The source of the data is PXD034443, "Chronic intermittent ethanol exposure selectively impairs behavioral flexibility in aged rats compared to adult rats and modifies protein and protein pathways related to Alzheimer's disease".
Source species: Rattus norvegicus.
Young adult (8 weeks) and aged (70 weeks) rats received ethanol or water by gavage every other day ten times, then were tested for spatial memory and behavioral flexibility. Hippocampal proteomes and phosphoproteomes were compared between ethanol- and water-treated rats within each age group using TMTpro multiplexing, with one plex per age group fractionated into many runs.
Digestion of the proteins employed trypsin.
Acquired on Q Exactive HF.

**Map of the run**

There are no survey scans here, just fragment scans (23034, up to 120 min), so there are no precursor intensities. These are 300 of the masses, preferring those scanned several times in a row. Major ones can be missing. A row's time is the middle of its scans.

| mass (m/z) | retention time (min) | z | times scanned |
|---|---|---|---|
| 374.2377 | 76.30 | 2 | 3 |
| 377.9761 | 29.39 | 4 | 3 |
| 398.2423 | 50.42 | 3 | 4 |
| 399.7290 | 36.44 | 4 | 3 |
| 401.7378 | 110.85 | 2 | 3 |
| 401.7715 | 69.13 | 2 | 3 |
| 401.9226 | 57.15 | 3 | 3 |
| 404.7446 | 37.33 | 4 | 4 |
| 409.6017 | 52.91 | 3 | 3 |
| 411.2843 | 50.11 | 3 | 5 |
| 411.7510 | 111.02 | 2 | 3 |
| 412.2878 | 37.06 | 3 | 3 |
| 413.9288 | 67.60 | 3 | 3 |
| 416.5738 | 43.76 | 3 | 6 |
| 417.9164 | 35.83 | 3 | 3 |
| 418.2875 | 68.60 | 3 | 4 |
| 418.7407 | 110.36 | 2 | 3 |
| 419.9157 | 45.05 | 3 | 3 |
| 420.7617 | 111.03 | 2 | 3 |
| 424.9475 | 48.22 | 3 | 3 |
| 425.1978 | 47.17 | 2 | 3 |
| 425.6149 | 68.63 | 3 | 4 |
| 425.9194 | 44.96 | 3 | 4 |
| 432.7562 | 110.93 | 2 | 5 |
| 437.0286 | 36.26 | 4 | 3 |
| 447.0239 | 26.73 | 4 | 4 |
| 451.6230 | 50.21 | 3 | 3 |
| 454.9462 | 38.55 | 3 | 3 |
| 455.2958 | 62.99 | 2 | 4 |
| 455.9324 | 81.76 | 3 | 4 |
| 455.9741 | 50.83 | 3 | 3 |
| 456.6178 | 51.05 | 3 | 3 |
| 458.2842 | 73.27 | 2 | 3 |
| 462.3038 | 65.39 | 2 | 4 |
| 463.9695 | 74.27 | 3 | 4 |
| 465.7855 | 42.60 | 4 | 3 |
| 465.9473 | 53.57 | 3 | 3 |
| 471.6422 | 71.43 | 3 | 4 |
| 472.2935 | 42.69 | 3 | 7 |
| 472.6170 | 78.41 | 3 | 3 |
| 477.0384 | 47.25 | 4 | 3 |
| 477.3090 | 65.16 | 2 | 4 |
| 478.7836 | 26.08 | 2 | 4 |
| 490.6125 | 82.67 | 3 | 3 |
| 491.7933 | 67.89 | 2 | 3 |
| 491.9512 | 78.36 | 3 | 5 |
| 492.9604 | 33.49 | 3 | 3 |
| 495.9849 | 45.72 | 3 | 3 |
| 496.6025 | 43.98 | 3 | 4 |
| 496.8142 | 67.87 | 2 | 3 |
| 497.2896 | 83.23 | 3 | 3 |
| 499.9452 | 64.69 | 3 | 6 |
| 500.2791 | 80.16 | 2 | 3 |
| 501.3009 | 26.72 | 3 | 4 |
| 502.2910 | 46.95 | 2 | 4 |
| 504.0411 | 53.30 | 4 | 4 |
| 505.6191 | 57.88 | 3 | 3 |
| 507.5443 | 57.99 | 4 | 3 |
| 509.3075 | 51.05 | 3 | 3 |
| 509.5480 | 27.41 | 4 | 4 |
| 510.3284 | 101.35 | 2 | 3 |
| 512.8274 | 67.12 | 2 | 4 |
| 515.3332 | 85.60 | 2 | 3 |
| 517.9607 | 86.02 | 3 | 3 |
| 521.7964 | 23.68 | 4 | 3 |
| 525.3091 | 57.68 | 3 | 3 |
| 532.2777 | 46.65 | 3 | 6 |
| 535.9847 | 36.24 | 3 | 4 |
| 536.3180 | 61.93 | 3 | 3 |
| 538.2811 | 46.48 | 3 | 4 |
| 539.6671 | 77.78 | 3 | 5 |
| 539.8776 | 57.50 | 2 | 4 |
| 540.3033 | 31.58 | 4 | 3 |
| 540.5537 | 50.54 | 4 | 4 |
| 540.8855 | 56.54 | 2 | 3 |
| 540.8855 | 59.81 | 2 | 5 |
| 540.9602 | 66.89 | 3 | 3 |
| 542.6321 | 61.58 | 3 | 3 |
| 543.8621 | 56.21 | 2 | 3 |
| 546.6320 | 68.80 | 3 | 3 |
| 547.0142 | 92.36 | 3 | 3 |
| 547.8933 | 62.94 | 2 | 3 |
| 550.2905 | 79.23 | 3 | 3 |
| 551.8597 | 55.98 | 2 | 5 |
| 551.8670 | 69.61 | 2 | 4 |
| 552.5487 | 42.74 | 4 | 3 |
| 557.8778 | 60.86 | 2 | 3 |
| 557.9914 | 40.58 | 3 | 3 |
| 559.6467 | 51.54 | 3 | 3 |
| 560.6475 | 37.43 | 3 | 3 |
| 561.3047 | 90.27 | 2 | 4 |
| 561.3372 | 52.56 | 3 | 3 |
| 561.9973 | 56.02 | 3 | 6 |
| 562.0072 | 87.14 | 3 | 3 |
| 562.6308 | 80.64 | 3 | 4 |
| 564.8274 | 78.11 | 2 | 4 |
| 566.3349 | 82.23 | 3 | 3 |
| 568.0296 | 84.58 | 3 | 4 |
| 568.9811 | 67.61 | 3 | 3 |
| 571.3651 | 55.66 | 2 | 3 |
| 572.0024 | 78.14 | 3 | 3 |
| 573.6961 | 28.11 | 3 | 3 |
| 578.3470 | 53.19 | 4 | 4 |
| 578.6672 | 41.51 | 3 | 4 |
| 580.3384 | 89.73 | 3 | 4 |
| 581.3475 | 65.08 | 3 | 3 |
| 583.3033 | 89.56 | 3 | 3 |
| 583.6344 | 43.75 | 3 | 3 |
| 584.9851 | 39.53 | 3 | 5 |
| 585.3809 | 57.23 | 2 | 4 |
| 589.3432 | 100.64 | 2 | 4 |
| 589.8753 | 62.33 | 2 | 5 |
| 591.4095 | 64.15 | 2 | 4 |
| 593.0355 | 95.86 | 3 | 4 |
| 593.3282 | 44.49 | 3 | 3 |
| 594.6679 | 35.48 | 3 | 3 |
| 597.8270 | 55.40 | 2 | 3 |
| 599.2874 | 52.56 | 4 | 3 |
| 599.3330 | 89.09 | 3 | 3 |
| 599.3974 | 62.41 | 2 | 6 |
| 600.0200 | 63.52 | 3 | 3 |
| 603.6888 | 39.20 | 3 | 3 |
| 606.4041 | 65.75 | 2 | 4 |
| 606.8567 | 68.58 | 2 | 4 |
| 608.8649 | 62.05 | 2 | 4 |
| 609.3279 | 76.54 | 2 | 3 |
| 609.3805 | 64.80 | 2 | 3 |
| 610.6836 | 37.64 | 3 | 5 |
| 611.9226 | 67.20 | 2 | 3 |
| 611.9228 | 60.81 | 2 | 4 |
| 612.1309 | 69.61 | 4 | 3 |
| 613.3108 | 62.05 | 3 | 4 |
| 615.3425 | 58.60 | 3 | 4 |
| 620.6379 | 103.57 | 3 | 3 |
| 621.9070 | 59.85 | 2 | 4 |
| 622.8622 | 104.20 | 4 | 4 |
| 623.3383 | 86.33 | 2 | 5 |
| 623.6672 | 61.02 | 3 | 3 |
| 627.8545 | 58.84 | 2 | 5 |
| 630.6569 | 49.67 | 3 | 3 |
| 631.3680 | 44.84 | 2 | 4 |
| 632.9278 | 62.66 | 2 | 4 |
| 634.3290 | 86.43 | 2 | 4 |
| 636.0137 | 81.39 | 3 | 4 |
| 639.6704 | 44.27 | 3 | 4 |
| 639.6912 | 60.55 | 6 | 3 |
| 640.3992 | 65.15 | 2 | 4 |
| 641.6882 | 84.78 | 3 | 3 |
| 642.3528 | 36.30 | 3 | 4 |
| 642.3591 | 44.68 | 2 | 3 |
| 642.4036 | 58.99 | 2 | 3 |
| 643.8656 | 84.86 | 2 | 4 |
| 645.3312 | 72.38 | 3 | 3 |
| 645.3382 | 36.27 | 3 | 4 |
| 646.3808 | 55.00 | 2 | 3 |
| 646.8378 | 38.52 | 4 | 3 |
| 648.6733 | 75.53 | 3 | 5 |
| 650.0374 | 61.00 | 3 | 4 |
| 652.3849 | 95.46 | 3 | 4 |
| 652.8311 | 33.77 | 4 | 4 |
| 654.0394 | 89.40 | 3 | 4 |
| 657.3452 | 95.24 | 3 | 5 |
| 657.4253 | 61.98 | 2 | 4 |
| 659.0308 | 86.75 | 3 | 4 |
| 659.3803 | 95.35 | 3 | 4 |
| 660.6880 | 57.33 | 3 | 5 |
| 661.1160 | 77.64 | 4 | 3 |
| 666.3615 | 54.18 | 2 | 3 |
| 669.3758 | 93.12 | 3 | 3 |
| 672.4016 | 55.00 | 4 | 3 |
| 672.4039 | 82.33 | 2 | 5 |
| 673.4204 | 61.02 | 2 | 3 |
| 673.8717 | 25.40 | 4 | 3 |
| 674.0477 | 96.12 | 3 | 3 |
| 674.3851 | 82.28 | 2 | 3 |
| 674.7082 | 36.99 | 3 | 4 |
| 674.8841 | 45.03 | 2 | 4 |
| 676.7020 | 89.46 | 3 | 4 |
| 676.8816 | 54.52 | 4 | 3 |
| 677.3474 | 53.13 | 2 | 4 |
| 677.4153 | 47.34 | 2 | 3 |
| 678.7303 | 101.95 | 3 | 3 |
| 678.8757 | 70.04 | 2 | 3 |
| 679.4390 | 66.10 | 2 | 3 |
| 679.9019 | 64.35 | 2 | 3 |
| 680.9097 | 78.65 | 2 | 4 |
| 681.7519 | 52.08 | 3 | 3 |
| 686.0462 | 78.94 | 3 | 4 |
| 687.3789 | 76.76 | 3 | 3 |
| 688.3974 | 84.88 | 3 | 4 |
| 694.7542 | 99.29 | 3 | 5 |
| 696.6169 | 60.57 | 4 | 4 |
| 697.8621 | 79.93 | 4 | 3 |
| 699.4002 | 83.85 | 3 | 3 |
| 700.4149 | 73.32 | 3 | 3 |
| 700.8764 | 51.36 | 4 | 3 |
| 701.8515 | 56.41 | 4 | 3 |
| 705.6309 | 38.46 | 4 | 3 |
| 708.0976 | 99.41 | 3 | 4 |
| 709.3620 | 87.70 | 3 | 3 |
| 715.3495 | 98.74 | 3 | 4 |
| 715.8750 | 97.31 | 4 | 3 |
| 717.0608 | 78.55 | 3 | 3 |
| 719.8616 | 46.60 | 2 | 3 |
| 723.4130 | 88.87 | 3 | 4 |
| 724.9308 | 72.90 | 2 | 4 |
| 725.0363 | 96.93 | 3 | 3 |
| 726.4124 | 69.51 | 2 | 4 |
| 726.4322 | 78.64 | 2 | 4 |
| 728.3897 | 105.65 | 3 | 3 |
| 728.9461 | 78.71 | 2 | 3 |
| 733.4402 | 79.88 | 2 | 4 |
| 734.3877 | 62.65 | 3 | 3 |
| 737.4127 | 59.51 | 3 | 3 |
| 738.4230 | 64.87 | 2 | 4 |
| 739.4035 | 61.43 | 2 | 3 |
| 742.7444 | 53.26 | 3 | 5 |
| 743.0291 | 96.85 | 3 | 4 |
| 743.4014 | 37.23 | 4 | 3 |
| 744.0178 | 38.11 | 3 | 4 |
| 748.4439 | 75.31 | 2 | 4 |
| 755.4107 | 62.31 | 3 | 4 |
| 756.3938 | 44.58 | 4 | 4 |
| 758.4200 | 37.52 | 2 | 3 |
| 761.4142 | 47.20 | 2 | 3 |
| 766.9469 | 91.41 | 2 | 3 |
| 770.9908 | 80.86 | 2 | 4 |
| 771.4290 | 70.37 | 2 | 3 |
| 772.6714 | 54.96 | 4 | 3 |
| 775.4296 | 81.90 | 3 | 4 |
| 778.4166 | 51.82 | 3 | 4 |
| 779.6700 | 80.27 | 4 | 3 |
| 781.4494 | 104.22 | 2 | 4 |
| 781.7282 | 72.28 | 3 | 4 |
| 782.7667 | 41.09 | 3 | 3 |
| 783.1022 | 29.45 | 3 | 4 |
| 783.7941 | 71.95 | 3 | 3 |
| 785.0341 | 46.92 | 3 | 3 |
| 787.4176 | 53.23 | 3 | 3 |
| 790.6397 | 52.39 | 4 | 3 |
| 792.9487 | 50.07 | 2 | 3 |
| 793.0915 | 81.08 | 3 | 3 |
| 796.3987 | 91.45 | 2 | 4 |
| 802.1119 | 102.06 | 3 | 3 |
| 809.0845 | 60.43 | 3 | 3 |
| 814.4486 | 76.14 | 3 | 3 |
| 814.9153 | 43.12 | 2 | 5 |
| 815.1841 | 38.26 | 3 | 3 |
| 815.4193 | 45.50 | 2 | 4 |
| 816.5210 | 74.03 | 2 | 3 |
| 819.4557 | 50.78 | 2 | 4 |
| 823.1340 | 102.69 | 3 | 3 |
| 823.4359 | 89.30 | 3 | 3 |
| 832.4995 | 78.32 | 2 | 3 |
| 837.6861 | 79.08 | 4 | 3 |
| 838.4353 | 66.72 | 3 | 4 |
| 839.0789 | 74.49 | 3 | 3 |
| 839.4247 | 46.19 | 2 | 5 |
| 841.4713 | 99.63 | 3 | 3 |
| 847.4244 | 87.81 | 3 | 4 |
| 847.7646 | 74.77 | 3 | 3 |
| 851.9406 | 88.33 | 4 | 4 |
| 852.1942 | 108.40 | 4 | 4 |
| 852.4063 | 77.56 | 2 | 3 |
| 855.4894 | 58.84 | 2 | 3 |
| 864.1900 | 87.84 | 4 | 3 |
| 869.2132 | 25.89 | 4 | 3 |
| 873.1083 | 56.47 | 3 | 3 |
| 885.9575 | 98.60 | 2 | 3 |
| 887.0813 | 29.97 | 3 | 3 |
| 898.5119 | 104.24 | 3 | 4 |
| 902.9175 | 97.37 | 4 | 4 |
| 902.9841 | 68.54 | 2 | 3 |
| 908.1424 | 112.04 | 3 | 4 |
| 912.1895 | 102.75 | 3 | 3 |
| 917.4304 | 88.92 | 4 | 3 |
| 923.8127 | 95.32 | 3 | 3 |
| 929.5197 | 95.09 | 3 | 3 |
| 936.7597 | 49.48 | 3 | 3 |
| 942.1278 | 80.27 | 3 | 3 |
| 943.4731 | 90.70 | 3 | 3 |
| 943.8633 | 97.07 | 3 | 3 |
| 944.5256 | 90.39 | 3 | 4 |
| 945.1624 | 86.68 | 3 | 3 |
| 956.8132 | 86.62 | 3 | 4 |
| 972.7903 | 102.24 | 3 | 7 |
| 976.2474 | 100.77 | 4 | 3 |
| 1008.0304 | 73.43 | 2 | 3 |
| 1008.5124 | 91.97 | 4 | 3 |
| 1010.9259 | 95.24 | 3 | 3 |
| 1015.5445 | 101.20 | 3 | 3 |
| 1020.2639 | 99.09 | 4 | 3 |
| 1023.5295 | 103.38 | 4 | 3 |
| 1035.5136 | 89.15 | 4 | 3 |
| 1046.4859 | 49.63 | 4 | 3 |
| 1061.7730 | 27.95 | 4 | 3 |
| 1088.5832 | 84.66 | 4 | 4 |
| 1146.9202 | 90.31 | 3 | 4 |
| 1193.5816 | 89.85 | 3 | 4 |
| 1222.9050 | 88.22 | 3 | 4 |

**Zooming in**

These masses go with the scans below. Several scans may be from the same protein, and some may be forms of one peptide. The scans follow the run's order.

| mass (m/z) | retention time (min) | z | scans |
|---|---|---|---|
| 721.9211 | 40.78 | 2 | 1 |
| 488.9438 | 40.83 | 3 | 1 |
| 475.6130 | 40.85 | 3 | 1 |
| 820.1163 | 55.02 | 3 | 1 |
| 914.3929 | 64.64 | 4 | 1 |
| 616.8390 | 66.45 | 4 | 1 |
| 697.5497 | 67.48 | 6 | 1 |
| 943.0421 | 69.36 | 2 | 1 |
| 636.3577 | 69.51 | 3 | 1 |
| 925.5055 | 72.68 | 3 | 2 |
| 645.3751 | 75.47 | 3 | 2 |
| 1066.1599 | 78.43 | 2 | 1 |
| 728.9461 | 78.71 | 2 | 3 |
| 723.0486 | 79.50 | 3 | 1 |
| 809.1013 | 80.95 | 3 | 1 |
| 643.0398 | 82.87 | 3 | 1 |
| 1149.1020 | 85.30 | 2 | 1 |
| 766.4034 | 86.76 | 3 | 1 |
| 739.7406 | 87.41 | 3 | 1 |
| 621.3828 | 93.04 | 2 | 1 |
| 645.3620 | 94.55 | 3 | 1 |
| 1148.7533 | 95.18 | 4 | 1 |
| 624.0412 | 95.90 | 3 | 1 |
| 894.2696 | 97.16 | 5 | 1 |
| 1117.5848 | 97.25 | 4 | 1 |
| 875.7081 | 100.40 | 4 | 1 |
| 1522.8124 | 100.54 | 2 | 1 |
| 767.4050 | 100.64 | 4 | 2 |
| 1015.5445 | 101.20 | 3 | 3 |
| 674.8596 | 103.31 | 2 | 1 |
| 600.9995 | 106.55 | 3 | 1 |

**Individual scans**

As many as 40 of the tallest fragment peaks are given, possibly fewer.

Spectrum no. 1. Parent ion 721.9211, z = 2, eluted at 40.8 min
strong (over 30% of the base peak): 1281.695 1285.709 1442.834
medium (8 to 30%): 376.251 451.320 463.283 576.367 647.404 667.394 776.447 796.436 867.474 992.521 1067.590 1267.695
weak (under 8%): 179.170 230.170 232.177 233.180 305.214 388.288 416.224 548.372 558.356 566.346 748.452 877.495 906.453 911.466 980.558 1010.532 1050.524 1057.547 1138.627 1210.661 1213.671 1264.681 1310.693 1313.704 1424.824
Peak assignments: 451.320 (y1 +K(+304.21)) | 566.346 (y2 +D) | 667.394 (y3 +T) | 796.436 (y4 +E) | 867.474 (y5 +A) | 980.558 (y6 +L) | 1067.590 (y7 +S) | 376.251 (b1 +(+304.21)-A) | 463.283 (b2 +S) | 576.367 (b3 +L) | 647.404 (b4 +A) | 776.447 (b5 +E) | 877.495 (b6 +T) | 992.521 (b7 +D) | 558.356 (b3-H2O) | 548.372 (a3) | 748.452 (a5) | 1442.834 (precursor) | 305.214 (cleaved tag)
Candidate: (+304.21)-ASLAETDK(+304.21) (prob. 0.99)
From: V-type proton ATPase catalytic subunit A (Atp6v1a, A0A1W2Q641)

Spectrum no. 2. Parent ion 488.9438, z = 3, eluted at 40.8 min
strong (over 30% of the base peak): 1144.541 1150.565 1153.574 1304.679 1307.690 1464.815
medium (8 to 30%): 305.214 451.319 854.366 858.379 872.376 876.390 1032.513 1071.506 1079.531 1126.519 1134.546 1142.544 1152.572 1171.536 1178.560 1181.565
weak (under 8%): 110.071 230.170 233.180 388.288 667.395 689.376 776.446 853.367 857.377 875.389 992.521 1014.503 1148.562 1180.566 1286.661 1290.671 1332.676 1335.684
Peak assignments: no assignments
Candidate: no reliable match

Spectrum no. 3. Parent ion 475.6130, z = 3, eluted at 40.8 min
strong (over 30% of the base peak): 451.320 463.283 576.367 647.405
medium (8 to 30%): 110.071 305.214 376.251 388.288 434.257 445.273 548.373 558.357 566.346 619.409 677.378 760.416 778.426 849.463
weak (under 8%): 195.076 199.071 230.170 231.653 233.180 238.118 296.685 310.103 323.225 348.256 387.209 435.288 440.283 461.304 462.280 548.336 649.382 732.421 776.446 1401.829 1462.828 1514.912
Relative to scan 1, this peptide measures about 18.01 Da lighter. Shared peaks include that scan's b1, b2, b3, b4, b5, y1 and y2. Moved by the same mass: that scan's y3 to 649.382, y4 to 778.426, y5 to 849.463.
Peak assignments: 451.320 (y1 +K(+304.21)) | 566.346 (y2 +D) | 649.382 (y3 +T(-18.01)) | 778.426 (y4 +E) | 849.463 (y5 +A) | 376.251 (b1 +(+304.21)-A) | 463.283 (b2 +S) | 576.367 (b3 +L) | 647.405 (b4 +A) | 776.446 (b5 +E) | 548.336 (y2-H2O) | 760.416 (y4-H2O) | 445.273 (b2-H2O) | 558.357 (b3-H2O) | 348.256 (a1) | 435.288 (a2) | 548.373 (a3) | 619.409 (a4) | 199.071 (internal-T(-18.01)D) | 305.214 (cleaved tag)
Candidate: (+304.21)-ASLAET(-18.01)DK(+304.21) (prob. 0.85)
From: V-type proton ATPase catalytic subunit A (Atp6v1a, A0A1W2Q641)

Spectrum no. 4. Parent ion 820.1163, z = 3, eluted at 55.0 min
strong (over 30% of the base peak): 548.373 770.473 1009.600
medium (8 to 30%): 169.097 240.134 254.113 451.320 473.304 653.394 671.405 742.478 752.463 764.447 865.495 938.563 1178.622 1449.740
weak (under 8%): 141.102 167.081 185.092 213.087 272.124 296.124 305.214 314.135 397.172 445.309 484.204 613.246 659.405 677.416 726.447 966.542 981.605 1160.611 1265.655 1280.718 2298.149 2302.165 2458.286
Peak assignments: 451.320 (y1 +K(+304.21)) | 548.373 (y2 +P) | 677.416 (y3 +E) | 764.447 (y4 +S) | 865.495 (y5 +T) | 966.542 (y6 +T) | 1178.622 (y8 +PD) | 1265.655 (y9 +S) | 1449.740 (y11 +PS) | 473.304 (b2 +(+304.21)-PA) | 671.405 (b4 +PT) | 770.473 (b5 +V) | 938.563 (b7 +PA) | 1009.600 (b8 +A) | 1280.718 (b11 +PSS) | 659.405 (y3-H2O) | 1160.611 (y8-H2O) | 653.394 (b4-H2O) | 752.463 (b5-H2O) | 445.309 (a2) | 742.478 (a5) | 981.605 (a8) | 141.102 (internal-AP-CO) | 167.081 (internal-PS-H2O) | 169.097 (internal-AP) | 185.092 (internal-PS) | 213.087 (internal-PD) | 240.134 (internal-PAA) | 254.113 (internal-PSS-H2O) | 272.124 (internal-PSS) | 296.124 (internal-PDT-H2O) | 314.135 (internal-PDT) | 484.204 (internal-PSSPD) | 305.214 (cleaved tag)
Candidate: (+304.21)-PAPTVPAAPSSPDTTSEPK(+304.21) (prob. 0.99)
From: Cell cycle exit and neuronal differentiation protein 1 (Cend1, Q5FVI4)

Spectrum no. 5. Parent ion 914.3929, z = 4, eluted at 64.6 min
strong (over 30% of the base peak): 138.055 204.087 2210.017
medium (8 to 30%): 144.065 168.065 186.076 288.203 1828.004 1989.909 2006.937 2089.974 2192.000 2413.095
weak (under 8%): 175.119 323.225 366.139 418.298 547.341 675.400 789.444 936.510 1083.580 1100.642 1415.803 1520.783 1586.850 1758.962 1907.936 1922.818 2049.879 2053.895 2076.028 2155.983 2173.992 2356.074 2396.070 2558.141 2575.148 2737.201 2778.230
Peak assignments: 175.119 (y1 +R) | 288.203 (y2 +I) | 418.298 (b1 +(+304.21)-L) | 547.341 (b2 +E) | 675.400 (b3 +Q) | 789.444 (b4 +N) | 936.510 (b5 +F) | 1083.580 (b6 +F) | 138.055 (HexNAc fragment) | 144.065 (HexNAc fragment) | 168.065 (HexNAc-2H2O) | 186.076 (HexNAc-H2O) | 204.087 (HexNAc) | 366.139 (HexHexNAc) | 2006.937 (Y0) | 2210.017 (Y1) | 2356.074 (Y1+Fuc) | 2413.095 (Y2) | 2575.148 (Y3) | 2737.201 (Y4)
Candidate: (+304.21)-LEQNFFN(+1647.61)C(+57.02)SC(+57.02)DIR (prob. 0.90)
From: NT-3 growth factor receptor (Ntrk3, Q03351)

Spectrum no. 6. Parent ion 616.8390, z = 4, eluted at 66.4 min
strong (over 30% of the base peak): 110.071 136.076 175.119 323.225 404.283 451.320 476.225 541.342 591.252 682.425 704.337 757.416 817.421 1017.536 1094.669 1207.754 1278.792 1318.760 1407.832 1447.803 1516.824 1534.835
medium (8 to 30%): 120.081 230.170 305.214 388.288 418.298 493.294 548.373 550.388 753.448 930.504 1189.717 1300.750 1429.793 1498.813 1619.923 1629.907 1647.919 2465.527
Peak assignments: 175.119 (y1 +R) | 476.225 (y3 +WD) | 591.252 (y4 +D) | 704.337 (y5 +L) | 817.421 (y6 +L) | 930.504 (y7 +L) | 1017.536 (y8 +S) | 404.283 (b1 +(+304.21)-V) | 541.342 (b2 +H) | 757.416 (b4 +TD) | 1189.717 (b5 +K(+304.21)) | 1318.760 (b6 +E) | 1447.803 (b7 +E) | 1534.835 (b8 +S) | 1647.919 (b9 +L) | 1300.750 (b6-H2O) | 1429.793 (b7-H2O) | 1516.824 (b8-H2O) | 1629.907 (b9-H2O) | 1619.923 (a9) | 110.071 (Imm-H) | 305.214 (cleaved tag)
Candidate: (+304.21)-VHTDK(+304.21)EESLLLDWDR (prob. 0.99)
From: DNA topoisomerase (Top3b, D4A9Z2)

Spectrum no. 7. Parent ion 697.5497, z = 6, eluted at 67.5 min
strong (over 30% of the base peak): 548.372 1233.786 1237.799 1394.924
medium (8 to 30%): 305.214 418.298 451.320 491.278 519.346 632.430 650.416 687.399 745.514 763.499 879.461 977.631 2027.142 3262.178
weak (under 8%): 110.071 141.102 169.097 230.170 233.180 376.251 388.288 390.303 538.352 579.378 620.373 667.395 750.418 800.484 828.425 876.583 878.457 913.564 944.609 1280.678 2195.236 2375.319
Peak assignments: 451.320 (y1 +K(+304.21)) | 548.372 (y2 +P) | 376.251 (b1 +(+304.21)-A) | 491.278 (b2 +D) | 687.399 (b4 +PV) | 800.484 (b5 +L) | 913.564 (b6 +L) | 2375.319 (b17-NH3) | 110.071 (Imm-H) | 305.214 (cleaved tag)
Candidate: (+304.21)-ADPVLLNN(+0.98)HSNLK(+304.21)PAPTVPAAPSSPDTTSEPK(+304.21) as its M+1 isotope (prob. 0.20); (+304.21)-ADPVLLN(+0.98)NHSNLK(+304.21)PAPTVPAAPSSPDTTSEPK(+304.21) as its M+1 isotope (prob. 0.20); (+304.21)-ADPVLLNNHSN(+0.98)LK(+304.21)PAPTVPAAPSSPDTTSEPK(+304.21) as its M+1 isotope (prob. 0.15)
From: Cell cycle exit and neuronal differentiation protein 1 (Cend1, Q5FVI4), if the peptide is right

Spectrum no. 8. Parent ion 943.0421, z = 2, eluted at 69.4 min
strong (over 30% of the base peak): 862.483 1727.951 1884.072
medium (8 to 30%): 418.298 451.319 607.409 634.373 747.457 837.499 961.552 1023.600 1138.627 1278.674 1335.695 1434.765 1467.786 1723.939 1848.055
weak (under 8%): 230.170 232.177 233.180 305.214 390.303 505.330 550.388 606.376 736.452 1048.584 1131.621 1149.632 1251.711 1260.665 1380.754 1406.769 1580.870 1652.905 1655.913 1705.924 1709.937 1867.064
Peak assignments: 451.319 (y1 +K(+304.21)) | 550.388 (y2 +V) | 607.409 (y3 +G) | 736.452 (y4 +E) | 837.499 (y5 +T) | 1023.600 (y7 +VS) | 1138.627 (y8 +D) | 1251.711 (y9 +I) | 1380.754 (y10 +E) | 1467.786 (y11 +S) | 418.298 (b1 +(+304.21)-L) | 505.330 (b2 +S) | 634.373 (b3 +E) | 747.457 (b4 +I) | 862.483 (b5 +D) | 961.552 (b6 +V) | 1048.584 (b7 +S) | 1149.632 (b8 +T) | 1278.674 (b9 +E) | 1335.695 (b10 +G) | 1434.765 (b11 +V) | 1131.621 (b8-H2O) | 1260.665 (b9-H2O) | 390.303 (a1) | 606.376 (a3) | 1406.769 (a11) | 305.214 (cleaved tag)
Candidate: (+304.21)-LSEIDVSTEGVK(+304.21) (prob. 0.99)
From: EF-hand domain-containing protein D2 (Efhd2, Q4FZY0)

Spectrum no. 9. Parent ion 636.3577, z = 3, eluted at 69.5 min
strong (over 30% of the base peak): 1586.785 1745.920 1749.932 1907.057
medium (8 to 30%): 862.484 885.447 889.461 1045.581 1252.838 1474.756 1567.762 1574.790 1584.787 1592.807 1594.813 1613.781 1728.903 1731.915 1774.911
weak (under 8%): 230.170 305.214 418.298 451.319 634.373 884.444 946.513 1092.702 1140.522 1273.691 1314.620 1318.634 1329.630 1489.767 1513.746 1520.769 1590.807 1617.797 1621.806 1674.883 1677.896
Peak assignments: 451.319 (y1 +K(+304.21)) | 946.513 (y6) | 1045.581 (y7 +V) | 1273.691 (y9 +ID) | 1489.767 (y11 +SE) | 418.298 (b1 +(+304.21)-L) | 634.373 (b3 +SE) | 862.484 (b5 +ID) | 1907.057 (precursor) | 305.214 (cleaved tag)
Candidate: (+304.21)-LSEIDVSTEGVK(+304.21), carrying a sodium ion in place of a proton (+21.982 Da) at an undetermined site (prob. 0.40)
From: EF-hand domain-containing protein D2 (Efhd2, Q4FZY0), if the peptide is right

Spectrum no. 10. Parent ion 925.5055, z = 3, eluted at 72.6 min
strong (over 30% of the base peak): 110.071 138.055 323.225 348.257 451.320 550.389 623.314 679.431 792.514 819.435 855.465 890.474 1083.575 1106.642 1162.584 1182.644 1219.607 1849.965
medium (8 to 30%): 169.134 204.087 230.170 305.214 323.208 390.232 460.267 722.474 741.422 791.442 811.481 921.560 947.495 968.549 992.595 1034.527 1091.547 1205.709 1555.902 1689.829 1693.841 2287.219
Peak assignments: 451.320 (y1 +K(+304.21)) | 550.389 (y2 +V) | 679.431 (y3 +E) | 792.514 (y4 +L) | 921.560 (y5 +E) | 992.595 (y6 +A) | 1106.642 (y7 +N) | 1205.709 (y8 +V) | 1555.902 (y12) | 623.314 (b3 +(+304.21)-C(+57.02)AS) | 819.435 (b5 +PV) | 890.474 (b6 +A) | 947.495 (b7 +G) | 1034.527 (b8 +S) | 1091.547 (b9 +G) | 1162.584 (b10 +A) | 1219.607 (b11 +G) | 791.442 (a5) | 305.214 (cleaved tag)
Candidate: (+304.21)-C(+57.02)ASPVAGSGAGPGPVVNAELEVK(+304.21) (prob. 0.99)
From: SLAIN motif family, member 1 (Slain1, A0A8I5ZRS3)

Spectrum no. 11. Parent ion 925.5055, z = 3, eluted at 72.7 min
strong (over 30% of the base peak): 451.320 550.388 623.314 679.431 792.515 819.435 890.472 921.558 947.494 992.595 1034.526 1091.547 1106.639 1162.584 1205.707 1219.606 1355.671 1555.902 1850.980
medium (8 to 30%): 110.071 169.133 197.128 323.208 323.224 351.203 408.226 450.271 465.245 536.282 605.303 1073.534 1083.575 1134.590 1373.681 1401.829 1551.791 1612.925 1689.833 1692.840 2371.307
The same precursor as scan 10 and at about the same time. Shared peaks include that scan's y2, y3, y4, y5, y6, y7, y8 and y12.
Peak assignments: 451.320 (y1 +K(+304.21)) | 550.388 (y2 +V) | 679.431 (y3 +E) | 792.515 (y4 +L) | 921.558 (y5 +E) | 992.595 (y6 +A) | 1106.639 (y7 +N) | 1205.707 (y8 +V) | 1401.829 (y10 +PV) | 1555.902 (y12 +PG) | 1612.925 (y13 +G) | 465.245 (b1 +(+304.21)-C(+57.02)) | 536.282 (b2 +A) | 623.314 (b3 +S) | 819.435 (b5 +PV) | 890.472 (b6 +A) | 947.494 (b7 +G) | 1034.526 (b8 +S) | 1091.547 (b9 +G) | 1162.584 (b10 +A) | 1219.606 (b11 +G) | 1373.681 (b13 +PG) | 605.303 (b3-H2O) | 1073.534 (b9-H2O) | 1355.671 (b13-H2O) | 1551.791 (b15-H2O) | 1134.590 (a10) | 169.133 (internal-PV-CO) | 197.128 (internal-PV) | 351.203 (internal-PGPV) | 450.271 (internal-PGPVV)
Candidate: (+304.21)-C(+57.02)ASPVAGSGAGPGPVVNAELEVK(+304.21) (prob. 0.99)
From: SLAIN motif family, member 1 (Slain1, A0A8I5ZRS3)

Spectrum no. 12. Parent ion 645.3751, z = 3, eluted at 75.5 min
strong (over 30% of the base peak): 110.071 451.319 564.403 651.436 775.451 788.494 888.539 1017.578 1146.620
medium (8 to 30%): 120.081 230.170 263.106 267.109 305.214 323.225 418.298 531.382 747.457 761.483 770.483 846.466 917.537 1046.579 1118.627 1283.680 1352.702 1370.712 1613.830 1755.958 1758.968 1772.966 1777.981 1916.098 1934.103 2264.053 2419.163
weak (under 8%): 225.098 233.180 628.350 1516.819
Peak assignments: 451.319 (y1 +K(+304.21)) | 564.403 (y2 +I) | 651.436 (y3 +S) | 788.494 (y4 +H) | 917.537 (y5 +E) | 1046.579 (y6 +E) | 1516.819 (y10) | 418.298 (b1 +(+304.21)-I) | 531.382 (b2 +L) | 775.451 (b4 +DE) | 888.539 (b5 +I) | 1017.578 (b6 +E) | 1146.620 (b7 +E) | 1283.680 (b8 +H) | 1370.712 (b9 +S) | 770.483 (y4-H2O) | 1352.702 (b9-H2O) | 747.457 (a4) | 1118.627 (a7) | 1934.103 (precursor) | 225.098 (internal-HS) | 267.109 (internal-EH) | 110.071 (Imm-H) | 305.214 (cleaved tag)
Candidate: (+304.21)-ILDEIEEHSIK(+304.21) (prob. 0.99)
From: Septin-2 (Septin2, Q91Y81)

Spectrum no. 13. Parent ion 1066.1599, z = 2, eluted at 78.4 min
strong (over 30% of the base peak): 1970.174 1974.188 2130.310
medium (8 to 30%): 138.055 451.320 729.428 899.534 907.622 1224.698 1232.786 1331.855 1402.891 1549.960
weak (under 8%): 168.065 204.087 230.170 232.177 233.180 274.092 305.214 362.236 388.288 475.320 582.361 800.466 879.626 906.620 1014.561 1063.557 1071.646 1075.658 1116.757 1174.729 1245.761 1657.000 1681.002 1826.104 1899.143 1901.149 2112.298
Peak assignments: 451.320 (y1 +K(+304.21)) | 582.361 (y2 +M) | 729.428 (y3 +F) | 800.466 (y4 +A) | 899.534 (y5 +V) | 1014.561 (y6 +D) | 1224.698 (y8 +PL) | 1657.000 (y9 +K(+304.21)) | 362.236 (b1 +(+304.21)-G) | 475.320 (b2 +L) | 907.622 (b3 +K(+304.21)) | 1232.786 (b6 +PLD) | 1331.855 (b7 +V) | 1402.891 (b8 +A) | 1549.960 (b9 +F) | 1681.002 (b10 +M) | 879.626 (a3) | 305.214 (cleaved tag)
Candidate: (+304.21)-GLK(+304.21)PLDVAFMK(+304.21) (prob. 0.99)
From: Septin-2 (Septin2, Q91Y81)

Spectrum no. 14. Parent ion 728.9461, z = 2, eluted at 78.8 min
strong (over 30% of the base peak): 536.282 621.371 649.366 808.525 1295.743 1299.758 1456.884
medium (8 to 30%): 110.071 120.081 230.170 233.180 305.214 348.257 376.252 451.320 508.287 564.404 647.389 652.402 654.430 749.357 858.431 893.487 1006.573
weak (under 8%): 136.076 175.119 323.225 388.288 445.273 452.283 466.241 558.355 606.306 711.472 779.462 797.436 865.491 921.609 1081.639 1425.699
Peak assignments: 451.320 (y1 +K(+304.21)) | 564.404 (y2 +L) | 711.472 (y3 +F) | 808.525 (y4 +P) | 921.609 (y5 +I) | 1081.639 (y6 +C(+57.02)) | 376.252 (b1 +(+304.21)-A) | 536.282 (b2 +C(+57.02)) | 649.366 (b3 +I) | 893.487 (b5 +PF) | 1006.573 (b6 +L) | 348.257 (a1) | 508.287 (a2) | 621.371 (a3) | 865.491 (a5) | 1456.884 (precursor) | 120.081 (Imm-F) | 305.214 (cleaved tag)
Candidate: (+304.21)-AC(+57.02)IPFLK(+304.21) (prob. 0.99)
From: Hydroxysteroid dehydrogenase-like protein 2 (Hsdl2, Q4V8F9)

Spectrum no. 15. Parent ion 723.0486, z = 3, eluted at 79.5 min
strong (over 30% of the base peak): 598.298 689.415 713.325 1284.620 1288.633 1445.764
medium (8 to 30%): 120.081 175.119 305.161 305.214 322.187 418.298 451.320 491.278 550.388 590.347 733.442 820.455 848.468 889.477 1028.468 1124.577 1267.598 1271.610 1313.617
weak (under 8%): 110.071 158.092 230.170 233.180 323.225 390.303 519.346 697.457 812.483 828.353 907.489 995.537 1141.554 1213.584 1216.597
Peak assignments: 451.320 (y1 +K(+304.21)) | 550.388 (y2 +V) | 697.457 (y3 +F) | 812.483 (y4 +D) | 491.278 (b2 +(+304.21)-AD) | 590.347 (b3 +V) | 689.415 (b4 +V) | 820.455 (b5 +M) | 907.489 (b6 +S) | 889.477 (b6-H2O) | 120.081 (Imm-F) | 305.214 (cleaved tag)
Candidate: (+304.21)-ADVVMSM(+15.99)ATEDFVK(+304.21) (prob. 0.99)
From: Hydroxysteroid dehydrogenase-like protein 2 (Hsdl2, Q4V8F9)

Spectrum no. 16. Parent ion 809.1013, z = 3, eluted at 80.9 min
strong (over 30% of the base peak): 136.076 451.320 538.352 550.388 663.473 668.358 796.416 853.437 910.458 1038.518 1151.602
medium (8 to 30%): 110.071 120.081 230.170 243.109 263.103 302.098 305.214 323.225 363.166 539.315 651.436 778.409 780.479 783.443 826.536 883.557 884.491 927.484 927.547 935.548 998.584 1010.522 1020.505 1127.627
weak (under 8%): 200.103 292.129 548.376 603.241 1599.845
Peak assignments: 451.320 (y1 +K(+304.21)) | 550.388 (y2 +V) | 663.473 (y3 +L) | 826.536 (y4 +Y) | 883.557 (y5 +G) | 1127.627 (y7 +DE) | 539.315 (b2 +(+304.21)-YA) | 668.358 (b3 +E) | 796.416 (b4 +Q) | 853.437 (b5 +G) | 910.458 (b6 +G) | 1038.518 (b7 +Q) | 1151.602 (b8 +I) | 778.409 (b4-H2O) | 1020.505 (b7-H2O) | 1010.522 (a7) | 243.109 (internal-QGG) | 263.103 (internal-FD) | 302.098 (internal-DEG) | 120.081 (Imm-F) | 136.076 (Imm-Y) | 305.214 (cleaved tag)
Candidate: (+304.21)-YAEQGGQIFDEGYLVK(+304.21) (prob. 0.98)
From: Alanine--tRNA ligase, cytoplasmic (Aars1, P50475)

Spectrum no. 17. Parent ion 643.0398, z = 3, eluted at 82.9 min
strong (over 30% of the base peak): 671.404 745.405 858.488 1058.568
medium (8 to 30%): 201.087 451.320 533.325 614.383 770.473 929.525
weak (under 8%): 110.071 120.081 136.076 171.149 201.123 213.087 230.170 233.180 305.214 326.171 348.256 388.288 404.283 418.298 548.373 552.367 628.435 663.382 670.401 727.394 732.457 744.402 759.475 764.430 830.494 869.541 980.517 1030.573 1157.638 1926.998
Peak assignments: 451.320 (y1 +K(+304.21)) | 614.383 (y2 +Y) | 671.404 (y3 +G) | 770.473 (y4 +V) | 869.541 (y5 +V) | 404.283 (b1 +(+304.21)-V) | 533.325 (b2 +E) | 745.405 (b4 +PD) | 858.488 (b5 +L) | 929.525 (b6 +A) | 1058.568 (b7 +E) | 1157.638 (b8 +V) | 727.394 (b4-H2O) | 830.494 (a5) | 1030.573 (a7) | 201.087 (internal-AE) | 213.087 (internal-PD) | 326.171 (internal-PDL) | 136.076 (Imm-Y) | 305.214 (cleaved tag)
Candidate: (+304.21)-VEPDLAEVVGYK(+304.21) (prob. 0.99)
From: Acyl-coenzyme A diphosphatase NUDT19 (Nudt19, Q6AYD9)

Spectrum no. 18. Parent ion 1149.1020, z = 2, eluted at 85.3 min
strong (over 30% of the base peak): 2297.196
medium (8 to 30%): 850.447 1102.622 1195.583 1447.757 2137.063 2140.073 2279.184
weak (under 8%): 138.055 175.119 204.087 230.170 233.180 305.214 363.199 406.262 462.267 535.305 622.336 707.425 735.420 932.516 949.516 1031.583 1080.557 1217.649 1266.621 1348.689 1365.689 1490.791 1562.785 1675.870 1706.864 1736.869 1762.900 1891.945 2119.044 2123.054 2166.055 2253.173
Peak assignments: 175.119 (y1 +R) | 363.199 (y3 +ST) | 462.267 (y4 +V) | 932.516 (y9) | 1031.583 (y10 +V) | 1102.622 (y11 +A) | 1217.649 (y12 +D) | 1348.689 (y13 +M) | 1447.757 (y14 +V) | 1562.785 (y15 +D) | 1675.870 (y16 +I) | 1762.900 (y17 +S) | 1891.945 (y18 +E) | 406.262 (b1 +(+304.21)-T) | 535.305 (b2 +E) | 622.336 (b3 +S) | 735.420 (b4 +I) | 850.447 (b5 +D) | 949.516 (b6 +V) | 1080.557 (b7 +M) | 1195.583 (b8 +D) | 1266.621 (b9 +A) | 1365.689 (b10 +V) | 1736.869 (b14) | 707.425 (a4) | 2297.196 (precursor) | 305.214 (cleaved tag)
Candidate: (+304.21)-TESIDVMDAVGSNIVVSTR (prob. 0.99)
From: NADH-ubiquinone oxidoreductase 75 kDa subunit, mitochondrial (Ndufs1, Q66HF1)

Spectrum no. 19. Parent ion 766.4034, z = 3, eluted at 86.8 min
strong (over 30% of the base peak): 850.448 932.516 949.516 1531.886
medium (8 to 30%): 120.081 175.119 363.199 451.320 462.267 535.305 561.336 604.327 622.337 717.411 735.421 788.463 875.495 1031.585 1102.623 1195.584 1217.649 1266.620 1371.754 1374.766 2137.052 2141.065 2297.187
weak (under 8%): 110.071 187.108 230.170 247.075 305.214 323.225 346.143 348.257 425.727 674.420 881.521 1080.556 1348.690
Same neutral mass as scan 18, at another charge. Shared peaks include scan 18's y1, y3, y4, y9, y10, y11, y12 and y13.
Peak assignments: 175.119 (y1 +R) | 363.199 (y3 +ST) | 462.267 (y4 +V) | 561.336 (y5 +V) | 674.420 (y6 +I) | 788.463 (y7 +N) | 875.495 (y8 +S) | 932.516 (y9 +G) | 1031.585 (y10 +V) | 1102.623 (y11 +A) | 1217.649 (y12 +D) | 1348.690 (y13 +M) | 535.305 (b2 +(+304.21)-TE) | 622.337 (b3 +S) | 735.421 (b4 +I) | 850.448 (b5 +D) | 949.516 (b6 +V) | 1080.556 (b7 +M) | 1195.584 (b8 +D) | 1266.620 (b9 +A) | 604.327 (b3-H2O) | 717.411 (b4-H2O) | 2297.187 (precursor) | 187.108 (internal-VS) | 247.075 (internal-MD) | 346.143 (internal-DVM) | 305.214 (cleaved tag)
Candidate: (+304.21)-TESIDVMDAVGSNIVVSTR (prob. 0.99)
From: NADH-ubiquinone oxidoreductase 75 kDa subunit, mitochondrial (Ndufs1, Q66HF1)

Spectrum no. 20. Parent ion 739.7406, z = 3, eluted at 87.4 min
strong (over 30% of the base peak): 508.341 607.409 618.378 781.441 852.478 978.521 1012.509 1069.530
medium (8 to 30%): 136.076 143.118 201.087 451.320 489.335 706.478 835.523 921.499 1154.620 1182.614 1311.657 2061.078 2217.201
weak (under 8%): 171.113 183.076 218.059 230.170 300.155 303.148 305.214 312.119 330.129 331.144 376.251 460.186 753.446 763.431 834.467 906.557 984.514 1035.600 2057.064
Peak assignments: 451.320 (y1 +K(+304.21)) | 508.341 (y2 +G) | 607.409 (y3 +V) | 706.478 (y4 +V) | 835.523 (y5 +E) | 906.557 (y6 +A) | 1035.600 (y7 +E) | 376.251 (b1 +(+304.21)-A) | 489.335 (b2 +L) | 618.378 (b3 +E) | 781.441 (b4 +Y) | 852.478 (b5 +A) | 1012.509 (b6 +C(+57.02)) | 1069.530 (b7 +G) | 1182.614 (b8 +I) | 1311.657 (b9 +E) | 763.431 (b4-H2O) | 834.467 (b5-H2O) | 753.446 (a4) | 984.514 (a6) | 1154.620 (a8) | 2217.201 (precursor) | 143.118 (internal-GI-CO) | 171.113 (internal-GI) | 183.076 (internal-EA-H2O) | 201.087 (internal-EA) | 218.059 (internal-C(+57.02)G) | 300.155 (internal-GIE) | 312.119 (internal-EAE-H2O) | 330.129 (internal-EAE) | 331.144 (internal-C(+57.02)GI) | 460.186 (internal-C(+57.02)GIE) | 136.076 (Imm-Y) | 305.214 (cleaved tag)
Candidate: (+304.21)-ALEYAC(+57.02)GIEAEVVGK(+304.21) (prob. 0.99)
From: Phospholysine phosphohistidine inorganic pyrophosphate phosphatase (Lhpp, Q5I0D5)

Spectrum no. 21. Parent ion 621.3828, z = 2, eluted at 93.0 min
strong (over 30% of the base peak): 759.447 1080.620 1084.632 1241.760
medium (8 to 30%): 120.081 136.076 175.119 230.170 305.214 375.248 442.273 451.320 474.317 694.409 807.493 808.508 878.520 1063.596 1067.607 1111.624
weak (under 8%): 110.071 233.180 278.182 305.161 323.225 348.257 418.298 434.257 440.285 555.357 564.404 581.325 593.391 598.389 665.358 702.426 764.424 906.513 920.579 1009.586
Peak assignments: 175.119 (y1 +R) | 808.508 (y6) | 434.257 (b1 +(+304.21)-E) | 581.325 (b2 +F) | 694.409 (b3 +L) | 807.493 (b4 +L) | 920.579 (b5 +I) | 305.161 (y2-NH3) | 1241.760 (precursor) | 120.081 (Imm-F) | 305.214 (cleaved tag)
Candidate: (+304.21)-EFLLIFR (prob. 0.99)
From: EF-hand domain-containing protein D2 (Efhd2, Q4FZY0)

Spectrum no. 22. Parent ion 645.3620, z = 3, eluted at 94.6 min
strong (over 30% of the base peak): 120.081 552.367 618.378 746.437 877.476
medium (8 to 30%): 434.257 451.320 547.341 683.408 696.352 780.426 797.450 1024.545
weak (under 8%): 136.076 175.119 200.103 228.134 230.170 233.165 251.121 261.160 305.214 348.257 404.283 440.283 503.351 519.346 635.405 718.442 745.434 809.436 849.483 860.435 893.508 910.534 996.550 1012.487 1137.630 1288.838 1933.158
Peak assignments: 451.320 (y1 +K(+304.21)) | 552.367 (y2 +T) | 683.408 (y3 +M) | 797.450 (y4 +N) | 910.534 (y5 +L) | 434.257 (b1 +(+304.21)-E) | 547.341 (b2 +I) | 618.378 (b3 +A) | 746.437 (b4 +Q) | 877.476 (b5 +M) | 1024.545 (b6 +F) | 1137.630 (b7 +L) | 780.426 (y4-NH3) | 893.508 (y5-NH3) | 519.346 (a2) | 718.442 (a4) | 849.483 (a5) | 996.550 (a6) | 200.103 (internal-AQ) | 228.134 (internal-LN) | 233.165 (internal-FL-CO) | 261.160 (internal-FL) | 120.081 (Imm-F) | 305.214 (cleaved tag)
Candidate: (+304.21)-EIAQMFLNMTK(+304.21) (prob. 0.99)
From: DNA topoisomerase (Top3b, D4A9Z2)

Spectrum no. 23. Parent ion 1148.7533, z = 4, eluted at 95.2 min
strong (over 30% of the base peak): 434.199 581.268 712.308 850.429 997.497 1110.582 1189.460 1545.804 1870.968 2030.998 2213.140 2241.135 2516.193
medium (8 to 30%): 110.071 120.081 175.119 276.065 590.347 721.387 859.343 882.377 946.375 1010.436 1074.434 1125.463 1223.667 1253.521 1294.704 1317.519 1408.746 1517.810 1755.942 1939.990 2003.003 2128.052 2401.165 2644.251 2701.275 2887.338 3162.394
Peak assignments: 175.119 (y1 +R) | 434.199 (y4 +GSD) | 581.268 (y5 +F) | 712.308 (y6 +M) | 859.343 (y7 +M(+15.99)) | 946.375 (y8 +S) | 1074.434 (y9 +Q) | 1189.460 (y10 +D) | 1317.519 (y11 +Q) | 590.347 (b3 +(+304.21)-EGV) | 721.387 (b4 +M) | 850.429 (b5 +E) | 997.497 (b6 +F) | 1110.582 (b7 +L) | 1223.667 (b8 +L) | 1294.704 (b9 +A) | 1408.746 (b10 +N) | 1545.804 (b11 +H) | 1755.942 (b13 +PL) | 1870.968 (b14 +D) | 2030.998 (b15 +C(+57.02)) | 2128.052 (b16 +P) | 2241.135 (b17 +I) | 2401.165 (b18 +C(+57.02)) | 2516.193 (b19 +D) | 2644.251 (b20 +Q) | 2701.275 (b21 +G) | 2887.338 (b23 +GE) | 3162.394 (b25 +C(+57.02)D) | 882.377 (y8-CH4SO) | 1010.436 (y9-CH4SO) | 1125.463 (y10-CH4SO) | 1253.521 (y11-CH4SO) | 1517.810 (a11) | 2003.003 (a15) | 2213.140 (a17) | 276.065 (internal-DC(+57.02)) | 110.071 (Imm-H) | 120.081 (Imm-F)
Candidate: (+304.21)-EGVMEFLLANHPLDC(+57.02)PIC(+57.02)DQGGEC(+57.02)DLQDQSM(+15.99)MFGSDR (prob. 0.95); (+304.21)-EGVMEFLLANHPLDC(+57.02)PIC(+57.02)DQGGEC(+57.02)DLQDQSMM(+15.99)FGSDR (prob. 0.05)
Positional isomers that this scan does not fully resolve.
From: NADH-ubiquinone oxidoreductase 75 kDa subunit, mitochondrial (Ndufs1, Q66HF1)

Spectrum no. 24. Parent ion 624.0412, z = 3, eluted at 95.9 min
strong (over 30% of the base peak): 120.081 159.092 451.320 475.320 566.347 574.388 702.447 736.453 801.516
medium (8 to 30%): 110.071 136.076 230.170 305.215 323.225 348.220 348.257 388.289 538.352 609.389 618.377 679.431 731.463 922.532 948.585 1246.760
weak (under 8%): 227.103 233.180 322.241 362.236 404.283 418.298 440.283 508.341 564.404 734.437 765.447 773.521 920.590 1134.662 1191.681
Peak assignments: 451.320 (y1 +K(+304.21)) | 566.347 (y2 +D) | 679.431 (y3 +L) | 736.453 (y4 +G) | 922.532 (y5 +W) | 362.236 (b1 +(+304.21)-G) | 475.320 (b2 +I) | 574.388 (b3 +V) | 702.447 (b4 +Q) | 801.516 (b5 +V) | 948.585 (b6 +F) | 1134.662 (b7 +W) | 1191.681 (b8 +G) | 773.521 (a5) | 920.590 (a6) | 120.081 (Imm-F) | 159.092 (Imm-W) | 305.215 (cleaved tag)
Candidate: (+304.21)-GIVQVFWGLDK(+304.21) (prob. 0.99)
From: V-type proton ATPase catalytic subunit A (Atp6v1a, A0A1W2Q641)

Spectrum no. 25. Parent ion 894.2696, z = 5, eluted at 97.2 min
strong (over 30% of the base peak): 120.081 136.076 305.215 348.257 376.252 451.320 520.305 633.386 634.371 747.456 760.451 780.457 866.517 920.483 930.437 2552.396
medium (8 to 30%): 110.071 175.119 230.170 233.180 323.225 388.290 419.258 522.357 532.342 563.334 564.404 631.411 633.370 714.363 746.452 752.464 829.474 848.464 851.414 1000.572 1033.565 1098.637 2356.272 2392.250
Peak assignments: 175.119 (y1 +R) | 2356.272 (y18) | 2552.396 (y20 +PV) | 714.363 (b3 +(+304.21)-MFM) | 930.437 (b5 +SE) | 120.081 (Imm-F) | 136.076 (Imm-Y) | 305.215 (cleaved tag)
Candidate: (+304.21)-MFMSELSGNIIDIC(+57.02)PVGALTSK(+304.21)PYAFTARPWETR (prob. 0.60)
From: NADH-ubiquinone oxidoreductase 75 kDa subunit, mitochondrial (Ndufs1, Q66HF1), if the peptide is right

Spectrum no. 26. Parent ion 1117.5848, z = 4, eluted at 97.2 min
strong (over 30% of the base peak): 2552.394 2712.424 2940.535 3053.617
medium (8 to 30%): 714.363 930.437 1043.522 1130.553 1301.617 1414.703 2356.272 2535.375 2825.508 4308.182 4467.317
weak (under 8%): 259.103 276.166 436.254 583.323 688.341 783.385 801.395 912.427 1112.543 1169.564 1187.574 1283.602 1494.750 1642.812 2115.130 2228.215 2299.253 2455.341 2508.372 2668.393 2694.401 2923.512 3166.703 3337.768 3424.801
Peak assignments: 276.166 (y2 +TR) | 688.341 (y5 +PWE) | 1494.750 (y12) | 2115.130 (y15 +TSK(+304.21)) | 2228.215 (y16 +L) | 2299.253 (y17 +A) | 2356.272 (y18 +G) | 2455.341 (y19 +V) | 2552.394 (y20 +P) | 2712.424 (y21 +C(+57.02)) | 2825.508 (y22 +I) | 2940.535 (y23 +D) | 3053.617 (y24 +I) | 3166.703 (y25 +I) | 3337.768 (y27 +GN) | 3424.801 (y28 +S) | 436.254 (b1 +(+304.21)-M) | 583.323 (b2 +F) | 714.363 (b3 +M) | 801.395 (b4 +S) | 930.437 (b5 +E) | 1043.522 (b6 +L) | 1130.553 (b7 +S) | 1187.574 (b8 +G) | 1301.617 (b9 +N) | 1414.703 (b10 +I) | 1642.812 (b12 +ID) | 2535.375 (y20-NH3) | 2694.401 (y21-H2O) | 2923.512 (y23-NH3) | 783.385 (b4-H2O) | 912.427 (b5-H2O) | 1112.543 (b7-H2O) | 1169.564 (b8-H2O) | 1283.602 (b9-H2O) | 4467.317 (precursor) | 259.103 (internal-SGN)
Candidate: (+304.21)-MFMSELSGNIIDIC(+57.02)PVGALTSK(+304.21)PYAFTARPWETR (prob. 0.99)
From: NADH-ubiquinone oxidoreductase 75 kDa subunit, mitochondrial (Ndufs1, Q66HF1)

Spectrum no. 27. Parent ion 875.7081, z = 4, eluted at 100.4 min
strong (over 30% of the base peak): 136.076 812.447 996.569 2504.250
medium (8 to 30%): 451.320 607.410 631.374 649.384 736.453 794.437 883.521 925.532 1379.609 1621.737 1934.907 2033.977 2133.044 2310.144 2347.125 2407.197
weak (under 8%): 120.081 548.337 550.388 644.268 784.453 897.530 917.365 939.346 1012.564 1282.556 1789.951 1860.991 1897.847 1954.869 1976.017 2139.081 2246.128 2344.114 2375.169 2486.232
Peak assignments: no assignments
Candidate: no confident match

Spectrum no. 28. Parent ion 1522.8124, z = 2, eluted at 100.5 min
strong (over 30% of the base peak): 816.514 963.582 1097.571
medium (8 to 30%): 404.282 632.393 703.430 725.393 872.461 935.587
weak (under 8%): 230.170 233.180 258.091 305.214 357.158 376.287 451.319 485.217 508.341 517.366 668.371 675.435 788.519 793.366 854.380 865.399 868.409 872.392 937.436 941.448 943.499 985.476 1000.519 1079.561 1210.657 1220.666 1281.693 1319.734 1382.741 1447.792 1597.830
Peak assignments: 451.319 (y1 +K(+304.21)) | 508.341 (y2 +G) | 668.371 (y3 +C(+57.02)) | 725.393 (y4 +G) | 872.461 (y5 +F) | 943.499 (y6 +A) | 1000.519 (y7 +G) | 1097.571 (y8 +P) | 1210.657 (y9 +I) | 1281.693 (y10 +A) | 1382.741 (y11 +T) | 1597.830 (y14 +GGT) | 404.282 (b1 +(+304.21)-V) | 517.366 (b2 +L) | 632.393 (b3 +D) | 703.430 (b4 +A) | 816.514 (b5 +L) | 963.582 (b6 +F) | 1220.666 (b8 +PC(+57.02)) | 1319.734 (b9 +V) | 1447.792 (b10 +Q) | 376.287 (a1) | 675.435 (a4) | 788.519 (a5) | 935.587 (a6) | 258.091 (internal-PC(+57.02)) | 357.158 (internal-PC(+57.02)V) | 485.217 (internal-PC(+57.02)VQ) | 305.214 (cleaved tag)
Candidate: (+304.21)-VLDALFPC(+57.02)VQGGTTAIPGAFGC(+57.02)GK(+304.21) (prob. 0.99)
From: V-type proton ATPase catalytic subunit A (Atp6v1a, A0A1W2Q641)

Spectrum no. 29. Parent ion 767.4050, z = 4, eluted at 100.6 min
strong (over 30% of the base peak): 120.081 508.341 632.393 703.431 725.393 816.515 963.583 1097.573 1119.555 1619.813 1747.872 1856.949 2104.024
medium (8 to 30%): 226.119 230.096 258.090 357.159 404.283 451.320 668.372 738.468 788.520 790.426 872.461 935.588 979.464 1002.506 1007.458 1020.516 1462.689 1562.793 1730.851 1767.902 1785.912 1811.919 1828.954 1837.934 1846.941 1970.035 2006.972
Peak assignments: no assignments
Candidate: none found

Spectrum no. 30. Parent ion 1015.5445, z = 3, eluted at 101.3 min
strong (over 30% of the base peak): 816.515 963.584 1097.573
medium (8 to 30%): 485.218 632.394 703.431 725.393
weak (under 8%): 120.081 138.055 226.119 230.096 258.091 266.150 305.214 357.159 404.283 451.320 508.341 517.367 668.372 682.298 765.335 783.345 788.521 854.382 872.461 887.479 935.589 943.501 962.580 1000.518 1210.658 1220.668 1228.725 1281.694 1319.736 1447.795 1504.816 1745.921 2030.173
The same neutral mass as scan 28, at another charge. Shared peaks include scan 28's y3, y4, y5, y6, y7, y8, y9 and y10.
Peak assignments: 451.320 (y1 +K(+304.21)) | 508.341 (y2 +G) | 668.372 (y3 +C(+57.02)) | 725.393 (y4 +G) | 872.461 (y5 +F) | 943.501 (y6 +A) | 1000.518 (y7 +G) | 1097.573 (y8 +P) | 1210.658 (y9 +I) | 1281.694 (y10 +A) | 404.283 (b1 +(+304.21)-V) | 517.367 (b2 +L) | 632.394 (b3 +D) | 703.431 (b4 +A) | 816.515 (b5 +L) | 963.584 (b6 +F) | 1220.668 (b8 +PC(+57.02)) | 1319.736 (b9 +V) | 1447.795 (b10 +Q) | 1504.816 (b11 +G) | 1745.921 (b14-H2O) | 788.521 (a5) | 935.589 (a6) | 226.119 (internal-PGA) | 230.096 (internal-PC(+57.02)-CO) | 258.091 (internal-PC(+57.02)) | 357.159 (internal-PC(+57.02)V) | 485.218 (internal-PC(+57.02)VQ) | 120.081 (Imm-F) | 305.214 (cleaved tag)
Candidate: (+304.21)-VLDALFPC(+57.02)VQGGTTAIPGAFGC(+57.02)GK(+304.21) (prob. 0.99)
From: V-type proton ATPase catalytic subunit A (Atp6v1a, A0A1W2Q641)

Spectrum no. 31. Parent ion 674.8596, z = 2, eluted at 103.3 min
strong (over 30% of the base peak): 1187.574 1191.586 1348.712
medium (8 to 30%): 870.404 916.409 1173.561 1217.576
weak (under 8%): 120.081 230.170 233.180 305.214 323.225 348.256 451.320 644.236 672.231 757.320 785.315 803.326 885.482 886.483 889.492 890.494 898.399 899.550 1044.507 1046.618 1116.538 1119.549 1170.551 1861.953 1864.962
Peak assignments: no assignments
Candidate: unassigned

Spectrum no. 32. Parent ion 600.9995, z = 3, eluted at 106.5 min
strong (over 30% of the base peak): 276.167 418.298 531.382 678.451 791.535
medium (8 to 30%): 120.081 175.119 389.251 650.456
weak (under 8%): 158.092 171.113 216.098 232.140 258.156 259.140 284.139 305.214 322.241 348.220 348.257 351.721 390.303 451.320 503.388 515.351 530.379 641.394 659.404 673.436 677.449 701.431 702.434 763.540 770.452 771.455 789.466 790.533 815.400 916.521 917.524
Peak assignments: 175.119 (y1 +R) | 276.167 (y2 +T) | 389.251 (y3 +I) | 418.298 (b1 +(+304.21)-L) | 531.382 (b2 +L) | 678.451 (b3 +F) | 791.535 (b4 +L) | 158.092 (y1-NH3) | 258.156 (y2-H2O) | 259.140 (y2-NH3) | 390.303 (a1) | 503.388 (a2) | 650.456 (a3) | 763.540 (a4) | 171.113 (internal-LG) | 120.081 (Imm-F) | 305.214 (cleaved tag)
Candidate: (+304.21)-LLFLLGADGGC(+47.98)ITR (prob. 0.80)
From: NADH-ubiquinone oxidoreductase 75 kDa subunit, mitochondrial (Ndufs1, Q66HF1), if the peptide is right

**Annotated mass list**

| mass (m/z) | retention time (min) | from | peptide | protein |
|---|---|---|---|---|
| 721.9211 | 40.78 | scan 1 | (+304.21)-ASLAETDK(+304.21) | Atp6v1a |
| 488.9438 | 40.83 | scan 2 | no label | - |
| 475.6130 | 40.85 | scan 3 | (+304.21)-ASLAET(-18.01)DK(+304.21) | Atp6v1a |
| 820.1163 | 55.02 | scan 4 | (+304.21)-PAPTVPAAPSSPDTTSEPK(+304.21) | Cend1 |
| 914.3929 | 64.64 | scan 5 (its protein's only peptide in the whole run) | (+304.21)-LEQNFFN(+1647.61)C(+57.02)SC(+57.02)DIR | Ntrk3 (rests on one peptide) |
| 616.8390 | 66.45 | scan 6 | (+304.21)-VHTDK(+304.21)EESLLLDWDR | Top3b |
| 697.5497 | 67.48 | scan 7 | (+304.21)-ADPVLLNN(+0.98)HSNLK(+304.21)PAPTVPAAPSSPDTTSEPK(+304.21) as its M+1 isotope (only a guess) | Cend1, if the peptide is right |
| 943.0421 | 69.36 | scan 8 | (+304.21)-LSEIDVSTEGVK(+304.21) | Efhd2 |
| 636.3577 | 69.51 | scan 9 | (+304.21)-LSEIDVSTEGVK(+304.21), carrying a sodium ion in place of a proton (+21.982 Da) at an undetermined site (only a guess) | Efhd2, if the peptide is right |
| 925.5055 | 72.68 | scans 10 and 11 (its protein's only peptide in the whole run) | (+304.21)-C(+57.02)ASPVAGSGAGPGPVVNAELEVK(+304.21) | Slain1 (rests on one peptide) |
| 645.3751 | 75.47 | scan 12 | (+304.21)-ILDEIEEHSIK(+304.21) | Septin2 |
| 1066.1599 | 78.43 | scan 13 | (+304.21)-GLK(+304.21)PLDVAFMK(+304.21) | Septin2 |
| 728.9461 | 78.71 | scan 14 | (+304.21)-AC(+57.02)IPFLK(+304.21) | Hsdl2 |
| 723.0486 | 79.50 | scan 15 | (+304.21)-ADVVMSM(+15.99)ATEDFVK(+304.21) | Hsdl2 |
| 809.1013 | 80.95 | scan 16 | (+304.21)-YAEQGGQIFDEGYLVK(+304.21) | Aars1 |
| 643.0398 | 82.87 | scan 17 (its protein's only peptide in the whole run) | (+304.21)-VEPDLAEVVGYK(+304.21) | Nudt19 (rests on one peptide) |
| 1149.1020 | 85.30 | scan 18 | (+304.21)-TESIDVMDAVGSNIVVSTR | Ndufs1 |
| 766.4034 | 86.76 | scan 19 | (+304.21)-TESIDVMDAVGSNIVVSTR | Ndufs1 |
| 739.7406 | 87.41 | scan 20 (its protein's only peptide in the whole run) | (+304.21)-ALEYAC(+57.02)GIEAEVVGK(+304.21) | Lhpp (rests on one peptide) |
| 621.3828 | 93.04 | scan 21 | (+304.21)-EFLLIFR | Efhd2 |
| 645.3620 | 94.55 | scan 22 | (+304.21)-EIAQMFLNMTK(+304.21) | Top3b |
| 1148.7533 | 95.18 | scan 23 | (+304.21)-EGVMEFLLANHPLDC(+57.02)PIC(+57.02)DQGGEC(+57.02)DLQDQSM(+15.99)MFGSDR (site uncertain) | Ndufs1 |
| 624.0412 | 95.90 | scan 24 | (+304.21)-GIVQVFWGLDK(+304.21) | Atp6v1a |
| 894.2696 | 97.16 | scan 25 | (+304.21)-MFMSELSGNIIDIC(+57.02)PVGALTSK(+304.21)PYAFTARPWETR (uncertain) | Ndufs1, if the peptide is right |
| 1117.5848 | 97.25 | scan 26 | (+304.21)-MFMSELSGNIIDIC(+57.02)PVGALTSK(+304.21)PYAFTARPWETR | Ndufs1 |
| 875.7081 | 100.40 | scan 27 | no label | - |
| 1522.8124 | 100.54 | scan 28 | (+304.21)-VLDALFPC(+57.02)VQGGTTAIPGAFGC(+57.02)GK(+304.21) | Atp6v1a |
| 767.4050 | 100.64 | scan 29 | no label | - |
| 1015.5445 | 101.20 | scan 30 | (+304.21)-VLDALFPC(+57.02)VQGGTTAIPGAFGC(+57.02)GK(+304.21) | Atp6v1a |
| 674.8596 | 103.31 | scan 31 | no label | - |
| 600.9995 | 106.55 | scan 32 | (+304.21)-LLFLLGADGGC(+47.98)ITR (uncertain) | Ndufs1, if the peptide is right |

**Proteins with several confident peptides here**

- Scans 1, 3, 24, 28 and 30: 3 peptides of V-type proton ATPase catalytic subunit A (Atp6v1a, A0A1W2Q641). These scans cover residues 279-302, 473-483 and 545-552 of its 663 residues.
- Scans 6 and 22: 2 peptides of DNA topoisomerase (Top3b, D4A9Z2). These scans cover residues 247-261 and 268-278 of its 862 residues.
- Scans 8 and 21: 2 peptides of EF-hand domain-containing protein D2 (Efhd2, Q4FZY0). These scans cover residues 151-157 and 176-187 of its 239 residues. Scan 9 may belong here too.
- Scans 12 and 13: 2 peptides of Septin-2 (Septin2, Q91Y81). These scans cover residues 159-169 and 199-209 of its 361 residues.
- Scans 14 and 15: 2 peptides of Hydroxysteroid dehydrogenase-like protein 2 (Hsdl2, Q4V8F9). These scans cover residues 135-141 and 471-484 of its 524 residues.
- Scans 18, 19, 23 and 26: 3 peptides of NADH-ubiquinone oxidoreductase 75 kDa subunit, mitochondrial (Ndufs1, Q66HF1). These scans cover residues 114-150, 213-246 and 248-266 of its 727 residues. Scans 25 and 32 may belong here too.